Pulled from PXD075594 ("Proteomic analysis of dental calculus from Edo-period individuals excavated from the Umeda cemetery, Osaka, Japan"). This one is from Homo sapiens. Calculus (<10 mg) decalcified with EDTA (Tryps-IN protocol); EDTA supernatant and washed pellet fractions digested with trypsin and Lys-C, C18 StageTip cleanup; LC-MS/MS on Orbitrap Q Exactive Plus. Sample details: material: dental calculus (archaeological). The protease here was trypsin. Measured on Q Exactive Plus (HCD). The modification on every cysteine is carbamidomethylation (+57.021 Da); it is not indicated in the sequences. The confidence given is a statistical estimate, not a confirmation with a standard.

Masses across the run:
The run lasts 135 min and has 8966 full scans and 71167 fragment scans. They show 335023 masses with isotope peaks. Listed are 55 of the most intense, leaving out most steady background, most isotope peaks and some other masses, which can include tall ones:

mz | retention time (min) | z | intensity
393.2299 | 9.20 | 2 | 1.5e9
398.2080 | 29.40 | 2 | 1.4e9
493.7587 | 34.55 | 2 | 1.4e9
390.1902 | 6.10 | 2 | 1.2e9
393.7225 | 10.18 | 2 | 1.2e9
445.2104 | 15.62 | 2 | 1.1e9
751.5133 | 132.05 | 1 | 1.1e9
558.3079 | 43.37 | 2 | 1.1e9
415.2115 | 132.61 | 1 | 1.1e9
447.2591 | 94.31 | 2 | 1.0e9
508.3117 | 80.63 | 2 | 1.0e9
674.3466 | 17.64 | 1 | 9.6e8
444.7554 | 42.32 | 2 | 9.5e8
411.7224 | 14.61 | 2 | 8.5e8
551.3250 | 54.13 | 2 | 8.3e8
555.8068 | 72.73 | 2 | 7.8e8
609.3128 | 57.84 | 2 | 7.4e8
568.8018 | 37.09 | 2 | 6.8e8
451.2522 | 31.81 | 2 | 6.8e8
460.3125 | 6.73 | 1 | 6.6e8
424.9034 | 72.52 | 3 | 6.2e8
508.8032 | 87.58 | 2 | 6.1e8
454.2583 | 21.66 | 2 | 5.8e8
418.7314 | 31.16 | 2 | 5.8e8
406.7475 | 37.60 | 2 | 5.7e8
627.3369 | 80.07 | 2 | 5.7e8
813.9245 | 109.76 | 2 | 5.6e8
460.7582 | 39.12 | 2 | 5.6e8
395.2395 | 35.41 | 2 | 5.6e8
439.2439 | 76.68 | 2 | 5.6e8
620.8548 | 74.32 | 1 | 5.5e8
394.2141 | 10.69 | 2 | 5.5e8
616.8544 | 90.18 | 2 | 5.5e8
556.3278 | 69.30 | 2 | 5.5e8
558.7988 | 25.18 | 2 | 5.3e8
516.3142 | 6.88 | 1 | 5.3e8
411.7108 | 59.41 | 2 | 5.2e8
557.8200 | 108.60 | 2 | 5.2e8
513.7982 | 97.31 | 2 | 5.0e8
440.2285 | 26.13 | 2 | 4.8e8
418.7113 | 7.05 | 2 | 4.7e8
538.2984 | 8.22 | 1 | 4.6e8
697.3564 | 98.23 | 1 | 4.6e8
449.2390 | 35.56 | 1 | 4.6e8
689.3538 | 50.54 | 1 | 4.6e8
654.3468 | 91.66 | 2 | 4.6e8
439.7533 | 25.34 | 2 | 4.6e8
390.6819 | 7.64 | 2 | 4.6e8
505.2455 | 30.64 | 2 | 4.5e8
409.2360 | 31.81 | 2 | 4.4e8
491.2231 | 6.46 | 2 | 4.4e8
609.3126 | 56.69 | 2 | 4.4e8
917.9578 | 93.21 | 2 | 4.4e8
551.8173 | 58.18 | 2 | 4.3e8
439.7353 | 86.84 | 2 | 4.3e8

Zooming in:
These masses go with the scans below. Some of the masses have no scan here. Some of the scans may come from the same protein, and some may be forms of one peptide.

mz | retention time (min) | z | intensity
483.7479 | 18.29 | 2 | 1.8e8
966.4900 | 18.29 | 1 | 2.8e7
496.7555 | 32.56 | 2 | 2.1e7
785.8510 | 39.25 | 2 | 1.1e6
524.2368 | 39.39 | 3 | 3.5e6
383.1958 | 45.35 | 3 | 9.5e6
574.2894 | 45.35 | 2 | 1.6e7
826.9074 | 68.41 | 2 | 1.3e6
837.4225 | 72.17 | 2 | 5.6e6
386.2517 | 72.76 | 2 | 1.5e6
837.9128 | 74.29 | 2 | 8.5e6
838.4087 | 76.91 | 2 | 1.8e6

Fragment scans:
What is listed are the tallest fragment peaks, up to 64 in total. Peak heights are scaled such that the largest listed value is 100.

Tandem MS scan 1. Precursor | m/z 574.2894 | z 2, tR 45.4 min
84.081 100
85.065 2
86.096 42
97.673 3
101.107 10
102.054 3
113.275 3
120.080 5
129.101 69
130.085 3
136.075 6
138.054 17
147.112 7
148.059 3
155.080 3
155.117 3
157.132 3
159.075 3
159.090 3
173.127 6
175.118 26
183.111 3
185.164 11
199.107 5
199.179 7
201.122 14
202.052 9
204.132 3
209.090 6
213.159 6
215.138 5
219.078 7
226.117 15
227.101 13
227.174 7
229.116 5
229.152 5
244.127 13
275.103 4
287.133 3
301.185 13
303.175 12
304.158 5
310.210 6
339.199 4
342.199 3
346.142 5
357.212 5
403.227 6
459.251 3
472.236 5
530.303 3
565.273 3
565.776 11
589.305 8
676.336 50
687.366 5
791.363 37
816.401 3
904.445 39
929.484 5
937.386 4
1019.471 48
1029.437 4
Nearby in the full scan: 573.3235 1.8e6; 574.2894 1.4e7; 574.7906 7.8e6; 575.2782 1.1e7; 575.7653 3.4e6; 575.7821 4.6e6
Peak identities:
ion	m/z
y1	175.12
y2	304.16
y3	403.23
y4	589.31
y5	676.34
y6	791.36
y7	904.45
y8	1019.47
b2	244.13
b3	357.21
b4	472.24
y2-NH3	287.13
b2-H2O	226.12
b2-NH3	227.10
b3-H2O	339.20
a1	101.11
precursor-NH3++	565.78
internal DI-CO	201.12
internal DI	229.12
immonium K-NH3	84.08
immonium L/I	86.10
immonium E	102.05
immonium W	159.09
Best hit: KDIN(+0.98)SWVER, 99%
Protein: Serpin B10 (SERPINB10, P48595)

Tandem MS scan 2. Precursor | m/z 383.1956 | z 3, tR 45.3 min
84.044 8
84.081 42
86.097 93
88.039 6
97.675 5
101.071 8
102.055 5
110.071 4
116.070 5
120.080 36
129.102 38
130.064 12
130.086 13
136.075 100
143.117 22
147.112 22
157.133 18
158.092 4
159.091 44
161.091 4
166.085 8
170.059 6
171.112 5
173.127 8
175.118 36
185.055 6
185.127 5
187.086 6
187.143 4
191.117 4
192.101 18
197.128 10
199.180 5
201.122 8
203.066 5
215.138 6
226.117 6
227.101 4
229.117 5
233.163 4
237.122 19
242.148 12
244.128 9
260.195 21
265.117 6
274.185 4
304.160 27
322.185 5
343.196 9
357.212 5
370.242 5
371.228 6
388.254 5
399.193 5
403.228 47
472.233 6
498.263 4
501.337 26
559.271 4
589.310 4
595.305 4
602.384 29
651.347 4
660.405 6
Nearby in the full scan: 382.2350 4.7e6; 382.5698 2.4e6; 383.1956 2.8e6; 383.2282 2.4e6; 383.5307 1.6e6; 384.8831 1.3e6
Same neutral mass as scan 1, in a different charge state and at about the same time. Shared peaks include that scan's b2, b3, b4, y1, y2, y3 and y4.
Peak identities:
ion	m/z
y1	175.12
y2	304.16
y3	403.23
y4	589.31
b2	244.13
b3	357.21
b4	472.23
b5	559.27
y1-NH3	158.09
b2-H2O	226.12
b2-NH3	227.10
immonium E-H2O	84.04
immonium K-NH3	84.08
immonium L/I	86.10
immonium D	88.04
immonium E	102.06
immonium W	159.09
Best hit: KDIN(+0.98)SWVER, 98%
Protein: Serpin B10 (SERPINB10, P48595)

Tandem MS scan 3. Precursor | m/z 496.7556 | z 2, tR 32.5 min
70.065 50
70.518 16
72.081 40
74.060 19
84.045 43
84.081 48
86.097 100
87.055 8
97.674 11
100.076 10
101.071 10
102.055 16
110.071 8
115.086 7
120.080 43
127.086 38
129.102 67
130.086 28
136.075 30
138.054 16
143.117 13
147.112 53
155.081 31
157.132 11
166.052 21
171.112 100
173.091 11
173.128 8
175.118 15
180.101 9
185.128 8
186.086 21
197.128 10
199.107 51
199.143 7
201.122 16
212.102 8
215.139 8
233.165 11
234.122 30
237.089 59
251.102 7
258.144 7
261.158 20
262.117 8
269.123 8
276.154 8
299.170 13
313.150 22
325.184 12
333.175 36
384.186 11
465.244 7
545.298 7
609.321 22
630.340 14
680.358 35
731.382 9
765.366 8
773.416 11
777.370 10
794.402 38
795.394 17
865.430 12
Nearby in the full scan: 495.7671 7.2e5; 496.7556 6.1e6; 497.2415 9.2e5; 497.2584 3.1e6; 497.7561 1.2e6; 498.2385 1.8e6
Peak identities:
ion	m/z
y1	147.11
y2	276.15
y3	333.18
y5	609.32
y6	680.36
y7	794.40
y8	865.43
b2	199.11
b3	313.15
b4	384.19
y1-H2O	129.10
y1-NH3	130.09
y2-H2O	258.14
y7-NH3	777.37
a1	100.08
a2	171.11
internal NAI	299.17
immonium T	74.06
immonium E-H2O	84.05
immonium K-NH3	84.08
immonium L/I	86.10
immonium N	87.06
immonium E	102.06
immonium Y	136.08
Best hit: (+26.02)-TANAIYGEK, 80%
Protein: Serpin B10 (SERPINB10, P48595), if the peptide is right

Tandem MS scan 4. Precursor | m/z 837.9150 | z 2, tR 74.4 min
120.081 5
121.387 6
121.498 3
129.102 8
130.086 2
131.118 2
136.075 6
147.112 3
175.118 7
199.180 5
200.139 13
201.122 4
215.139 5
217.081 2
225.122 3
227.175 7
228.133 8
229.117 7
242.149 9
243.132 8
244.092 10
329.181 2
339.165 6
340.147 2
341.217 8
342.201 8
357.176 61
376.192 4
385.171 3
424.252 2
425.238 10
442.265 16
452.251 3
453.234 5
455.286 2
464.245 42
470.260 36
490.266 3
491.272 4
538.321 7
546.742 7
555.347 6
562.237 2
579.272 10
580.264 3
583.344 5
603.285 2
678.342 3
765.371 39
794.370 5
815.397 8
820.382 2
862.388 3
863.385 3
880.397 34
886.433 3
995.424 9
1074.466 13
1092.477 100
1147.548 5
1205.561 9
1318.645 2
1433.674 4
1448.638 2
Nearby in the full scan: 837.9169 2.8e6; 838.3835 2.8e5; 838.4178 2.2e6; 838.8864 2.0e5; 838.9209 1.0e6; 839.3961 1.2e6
Peak identities:
ion	m/z
y1	175.12
y4	464.25
y5	579.27
y6	678.34
y7	765.37
y8	880.40
y9	995.42
y10	1092.48
y10++	546.74
y11	1205.56
y11++	603.29
y12	1318.65
y13	1433.67
b2	242.15
b3	357.18
b4	470.26
b5	583.34
y8-H2O	862.39
y10-H2O	1074.47
b2-NH3	225.12
b3-H2O	339.17
b3-NH3	340.15
b4-H2O	452.25
b4-NH3	453.23
a3	329.18
a4	442.27
a5	555.35
internal LL-CO	199.18
internal N(+0.98)L-CO	201.12
internal LL	227.18
internal N(+0.98)L	229.12
internal QN(+0.98)	244.09
internal N(+0.98)LL	342.20
y8-H2O 13C	863.39
Best hit: IQN(+0.98)LLPDDSVDSTTR, 85%; alternatively IQ(+0.98)NLLPDDSVDSTTR, 15%
Protein: Serpin B10 (SERPINB10, P48595)

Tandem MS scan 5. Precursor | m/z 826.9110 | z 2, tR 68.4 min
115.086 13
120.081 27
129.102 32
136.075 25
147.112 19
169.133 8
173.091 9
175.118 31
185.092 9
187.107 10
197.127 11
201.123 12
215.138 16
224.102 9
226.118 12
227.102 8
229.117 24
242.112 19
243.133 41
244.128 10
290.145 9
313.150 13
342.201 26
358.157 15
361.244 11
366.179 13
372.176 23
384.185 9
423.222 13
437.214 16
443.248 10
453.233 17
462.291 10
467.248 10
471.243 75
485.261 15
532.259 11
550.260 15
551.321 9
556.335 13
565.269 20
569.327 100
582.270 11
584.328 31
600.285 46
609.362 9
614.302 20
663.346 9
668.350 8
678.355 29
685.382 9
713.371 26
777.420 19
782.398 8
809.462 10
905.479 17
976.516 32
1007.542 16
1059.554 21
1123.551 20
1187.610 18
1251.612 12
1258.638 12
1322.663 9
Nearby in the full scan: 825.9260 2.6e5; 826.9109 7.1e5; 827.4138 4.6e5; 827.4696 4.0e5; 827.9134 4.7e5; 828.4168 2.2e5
Peak identities:
ion	m/z
y1	175.12
y2	290.15
y3	437.21
y4	565.27
y5	678.36
y6	777.42
y7	905.48
y8	976.52
y9	1123.55
y10	1251.61
y11	1322.66
y9-CH4SO	1059.55
y10-CH4SO	1187.61
b3-H2O	242.11
b4-H2O	313.15
b5-H2O	384.19
internal TAA-H2O	226.12
internal TAA	244.13
immonium F	120.08
Best hit: GTTAAQM(+15.99)AQVLQFN(+0.98)R, 99%
Protein: Serpin B10 (SERPINB10, P48595)

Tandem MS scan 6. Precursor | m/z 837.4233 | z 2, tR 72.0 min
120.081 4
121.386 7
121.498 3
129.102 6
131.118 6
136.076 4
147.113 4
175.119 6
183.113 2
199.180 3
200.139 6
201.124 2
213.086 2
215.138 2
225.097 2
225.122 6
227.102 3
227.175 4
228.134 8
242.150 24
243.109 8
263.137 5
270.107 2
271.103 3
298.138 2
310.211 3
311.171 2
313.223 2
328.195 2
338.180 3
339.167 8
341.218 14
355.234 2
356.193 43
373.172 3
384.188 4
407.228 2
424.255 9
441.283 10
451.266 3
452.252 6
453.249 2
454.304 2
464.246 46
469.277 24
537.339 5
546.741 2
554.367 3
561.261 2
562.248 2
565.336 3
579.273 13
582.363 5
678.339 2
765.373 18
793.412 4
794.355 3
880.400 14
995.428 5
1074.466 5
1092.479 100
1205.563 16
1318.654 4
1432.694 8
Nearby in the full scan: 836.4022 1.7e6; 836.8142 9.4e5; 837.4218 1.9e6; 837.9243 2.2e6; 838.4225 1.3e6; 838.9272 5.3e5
Compared with scan 4, this peptide measures about 0.98 Da lighter. Recurring here: that scan's y6, y7, y8, y9, y10, y10++, y11 and y12. Moved by the same mass: scan 4's b3 to 356.19, b4 to 469.28, b5 to 582.36, y13 to 1432.69.
Peak identities:
ion	m/z
y1	175.12
y4	464.25
y5	579.27
y6	678.34
y7	765.37
y8	880.40
y9	995.43
y10	1092.48
y10++	546.74
y11	1205.56
y12	1318.65
y13	1432.69
b2	242.15
b3	356.19
b4	469.28
b5	582.36
y5-H2O	561.26
y5-NH3	562.25
y10-H2O	1074.47
b2-NH3	225.12
b3-H2O	338.18
b3-NH3	339.17
b4-H2O	451.27
b4-NH3	452.25
b5-NH3	565.34
a3	328.20
a4	441.28
a5	554.37
internal LL-CO	199.18
internal NL-CO	200.14
internal PD	213.09
internal LL	227.18
internal NL	228.13
internal QN	243.11
internal NLL	341.22
Best hit: IQNLLPDDSVDSTTR, 99%
Protein: Serpin B10 (SERPINB10, P48595)

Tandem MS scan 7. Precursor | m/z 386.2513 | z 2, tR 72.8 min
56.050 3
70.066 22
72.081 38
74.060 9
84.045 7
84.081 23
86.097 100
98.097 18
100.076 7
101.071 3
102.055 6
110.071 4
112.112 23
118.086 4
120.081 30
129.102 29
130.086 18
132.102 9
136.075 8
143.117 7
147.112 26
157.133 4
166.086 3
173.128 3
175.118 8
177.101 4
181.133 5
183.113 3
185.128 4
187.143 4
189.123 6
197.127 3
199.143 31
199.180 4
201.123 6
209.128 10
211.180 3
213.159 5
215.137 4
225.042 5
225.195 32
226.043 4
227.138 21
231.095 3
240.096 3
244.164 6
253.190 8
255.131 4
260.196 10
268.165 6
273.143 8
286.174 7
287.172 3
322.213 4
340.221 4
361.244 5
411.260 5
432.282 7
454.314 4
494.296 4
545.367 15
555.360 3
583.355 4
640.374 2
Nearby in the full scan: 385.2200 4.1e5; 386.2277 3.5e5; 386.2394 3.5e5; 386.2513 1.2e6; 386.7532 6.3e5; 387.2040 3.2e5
Peak identities:
ion	m/z
y1	147.11
y2	260.20
y3	361.24
y4	432.28
y5	545.37
b2	227.14
b3	340.22
b4	411.26
y1-H2O	129.10
y1-NH3	130.09
b2-H2O	209.13
b3-H2O	322.21
b5-H2O	494.30
a1	98.10
a2	199.14
internal LA-CO	157.13
internal LA	185.13
internal TL-CO	187.14
internal TL-H2O	197.13
internal TL	215.14
internal TLA-H2O	268.17
internal TLA	286.17
immonium V	72.08
immonium T	74.06
immonium K-NH3	84.08
immonium L/I	86.10
Best hit: (+26.02)-VTLATLK, 85%
Protein: Nucleophosmin (NPM1, P06748)

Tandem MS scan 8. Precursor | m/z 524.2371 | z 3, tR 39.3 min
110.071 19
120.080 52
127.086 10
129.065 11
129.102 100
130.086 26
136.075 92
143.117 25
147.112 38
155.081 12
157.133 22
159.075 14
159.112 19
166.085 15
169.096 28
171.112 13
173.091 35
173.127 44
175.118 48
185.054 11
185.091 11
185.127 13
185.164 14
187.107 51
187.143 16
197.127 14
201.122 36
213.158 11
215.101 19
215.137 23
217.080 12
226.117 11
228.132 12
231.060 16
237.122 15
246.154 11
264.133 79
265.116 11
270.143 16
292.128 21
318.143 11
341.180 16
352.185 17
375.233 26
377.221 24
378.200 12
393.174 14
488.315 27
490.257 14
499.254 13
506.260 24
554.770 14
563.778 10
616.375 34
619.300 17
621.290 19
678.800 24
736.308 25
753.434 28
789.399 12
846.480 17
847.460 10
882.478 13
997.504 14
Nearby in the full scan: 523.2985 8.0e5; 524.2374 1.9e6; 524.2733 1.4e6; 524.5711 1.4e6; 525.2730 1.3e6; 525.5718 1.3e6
Peak identities:
ion	m/z
y1	175.12
y3	375.23
y4	488.32
y5	616.38
y6	753.43
y6++	377.22
y7	882.48
y8	997.50
y8++	499.25
y9++	563.78
y10++	621.29
y11++	678.80
y12++	736.31
b2	215.10
y9-H2O++	554.77
a2	187.11
immonium H	110.07
Best hit: VDN(+0.98)DEN(+0.98)EHQLSLR, 99%
Protein: Nucleophosmin (NPM1, P06748)

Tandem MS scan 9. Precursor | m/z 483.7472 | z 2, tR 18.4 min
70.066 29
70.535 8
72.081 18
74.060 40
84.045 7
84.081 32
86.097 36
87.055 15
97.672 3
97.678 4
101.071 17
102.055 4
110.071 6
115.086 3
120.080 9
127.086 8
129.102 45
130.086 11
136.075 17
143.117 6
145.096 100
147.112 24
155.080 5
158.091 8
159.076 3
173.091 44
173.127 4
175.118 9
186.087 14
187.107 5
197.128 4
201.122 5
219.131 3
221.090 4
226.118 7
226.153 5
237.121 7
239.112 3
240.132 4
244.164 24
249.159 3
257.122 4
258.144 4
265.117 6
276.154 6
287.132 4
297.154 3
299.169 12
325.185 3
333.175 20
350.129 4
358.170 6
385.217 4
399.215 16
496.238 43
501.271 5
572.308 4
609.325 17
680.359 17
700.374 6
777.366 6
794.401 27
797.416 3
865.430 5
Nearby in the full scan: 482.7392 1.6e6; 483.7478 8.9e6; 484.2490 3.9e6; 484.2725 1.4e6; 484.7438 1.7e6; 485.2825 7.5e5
Peak identities:
ion	m/z
y1	147.11
y2	276.15
y3	333.18
y4	496.24
y5	609.33
y6	680.36
y7	794.40
y8	865.43
b2	173.09
b3	287.13
b4	358.17
y1-H2O	129.10
y1-NH3	130.09
y2-H2O	258.14
y7-NH3	777.37
b2-H2O	155.08
a1	74.06
a2	145.10
internal AN-CO	158.09
internal AN	186.09
internal YG	221.09
internal ANA	257.12
internal NAI	299.17
immonium E-H2O	84.05
immonium K-NH3	84.08
immonium L/I	86.10
immonium N	87.06
immonium E	102.06
immonium Y	136.08
Best hit: TANAIYGEK, 99%
Protein: Serpin B10 (SERPINB10, P48595)

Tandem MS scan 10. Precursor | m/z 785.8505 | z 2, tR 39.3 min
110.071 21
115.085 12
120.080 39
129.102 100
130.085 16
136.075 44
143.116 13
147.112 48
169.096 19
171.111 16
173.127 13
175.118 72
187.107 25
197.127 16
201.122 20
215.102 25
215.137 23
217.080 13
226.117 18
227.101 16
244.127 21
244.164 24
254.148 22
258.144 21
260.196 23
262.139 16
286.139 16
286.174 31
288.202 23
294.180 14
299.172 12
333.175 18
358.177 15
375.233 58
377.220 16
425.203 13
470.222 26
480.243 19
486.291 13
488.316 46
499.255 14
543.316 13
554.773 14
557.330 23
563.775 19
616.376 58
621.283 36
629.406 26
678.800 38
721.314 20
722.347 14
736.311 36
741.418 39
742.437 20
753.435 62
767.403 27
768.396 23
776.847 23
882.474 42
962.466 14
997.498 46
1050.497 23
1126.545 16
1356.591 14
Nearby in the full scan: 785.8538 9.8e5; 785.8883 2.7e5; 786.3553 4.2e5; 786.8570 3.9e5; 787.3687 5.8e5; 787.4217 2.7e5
The same neutral mass as scan 8, at another charge and at about the same time. Recurring here: scan 8's y6++, y7, y8, y8++, y9++, y10++, y11++ and y12++.
Peak identities:
ion	m/z
y1	175.12
y2	288.20
y3	375.23
y4	488.32
y5	616.38
y6	753.44
y6++	377.22
y7	882.47
y8	997.50
y8++	499.26
y9	1126.55
y9++	563.78
y10++	621.28
y11	1356.59
y11++	678.80
y12++	736.31
b2	215.10
y9-H2O++	554.77
a2	187.11
precursor-H2O++	776.85
internal LS-CO	173.13
internal LS	201.12
immonium H	110.07
Best hit: VDN(+0.98)DEN(+0.98)EHQLSLR, 99%
Protein: Nucleophosmin (NPM1, P06748)

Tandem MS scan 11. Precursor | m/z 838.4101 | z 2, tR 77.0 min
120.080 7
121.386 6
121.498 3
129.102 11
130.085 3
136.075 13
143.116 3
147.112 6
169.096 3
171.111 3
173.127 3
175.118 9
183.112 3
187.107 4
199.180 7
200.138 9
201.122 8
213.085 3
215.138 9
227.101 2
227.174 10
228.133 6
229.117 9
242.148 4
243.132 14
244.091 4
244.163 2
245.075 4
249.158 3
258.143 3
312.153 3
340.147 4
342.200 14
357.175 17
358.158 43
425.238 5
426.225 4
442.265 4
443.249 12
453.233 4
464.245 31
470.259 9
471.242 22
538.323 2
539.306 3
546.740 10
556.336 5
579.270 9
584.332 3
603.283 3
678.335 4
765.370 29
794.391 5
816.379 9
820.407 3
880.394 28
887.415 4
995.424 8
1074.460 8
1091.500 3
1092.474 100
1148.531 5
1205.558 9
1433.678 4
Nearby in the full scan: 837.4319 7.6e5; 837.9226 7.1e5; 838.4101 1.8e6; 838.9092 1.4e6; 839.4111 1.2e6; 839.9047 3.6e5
Compared with scan 4, this peptide measures about 0.99 Da heavier. The peaks in common include scan 4's y7, y8, y9, y10, y10++, y11, y11++ and y13. Shifted by that mass: that scan's b2 to 243.13, b3 to 358.16, b4 to 471.24.
Peak identities:
ion	m/z
y1	175.12
y4	464.25
y5	579.27
y6	678.34
y7	765.37
y8	880.39
y9	995.42
y10	1092.47
y10++	546.74
y11	1205.56
y11++	603.28
y13	1433.68
b2	243.13
b3	358.16
b4	471.24
y10-H2O	1074.46
b3-H2O	340.15
b4-H2O	453.23
a2	215.14
a4	443.25
internal SV-H2O	169.10
internal SV	187.11
internal LL-CO	199.18
internal N(+0.98)L-CO	201.12
internal PD	213.09
internal LL	227.17
internal N(+0.98)L	229.12
internal Q(+0.98)N(+0.98)	245.08
internal N(+0.98)LL	342.20
Best hit: IQ(+0.98)N(+0.98)LLPDDSVDSTTR, 85%
Protein: Serpin B10 (SERPINB10, P48595)

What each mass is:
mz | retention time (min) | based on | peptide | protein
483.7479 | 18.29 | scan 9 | TANAIYGEK | SERPINB10
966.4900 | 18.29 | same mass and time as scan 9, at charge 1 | TANAIYGEK | SERPINB10
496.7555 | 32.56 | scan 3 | (+26.02)-TANAIYGEK (uncertain) | SERPINB10, if the peptide is right
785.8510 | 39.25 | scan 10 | VDN(+0.98)DEN(+0.98)EHQLSLR | NPM1
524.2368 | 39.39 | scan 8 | VDN(+0.98)DEN(+0.98)EHQLSLR | NPM1
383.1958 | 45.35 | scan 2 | KDIN(+0.98)SWVER | SERPINB10
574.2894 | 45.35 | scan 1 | KDIN(+0.98)SWVER | SERPINB10
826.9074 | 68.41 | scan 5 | GTTAAQM(+15.99)AQVLQFN(+0.98)R | SERPINB10
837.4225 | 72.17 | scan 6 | IQNLLPDDSVDSTTR | SERPINB10
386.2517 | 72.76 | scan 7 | (+26.02)-VTLATLK | NPM1
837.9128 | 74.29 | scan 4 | IQN(+0.98)LLPDDSVDSTTR (site uncertain) | SERPINB10
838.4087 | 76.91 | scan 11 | IQ(+0.98)N(+0.98)LLPDDSVDSTTR | SERPINB10

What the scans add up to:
- Scans 1, 2, 4, 5, 6, 9 and 11: 4 peptides of Serpin B10 (SERPINB10, P48595). These scans cover residues 48-62, 110-118, 152-160 and 166-180 of its 397 residues. Scan 3 may belong here too.
- Scans 7, 8 and 10: 2 peptides of Nucleophosmin (NPM1, P06748). These scans cover residues 33-45 and 74-80 of its 294 residues.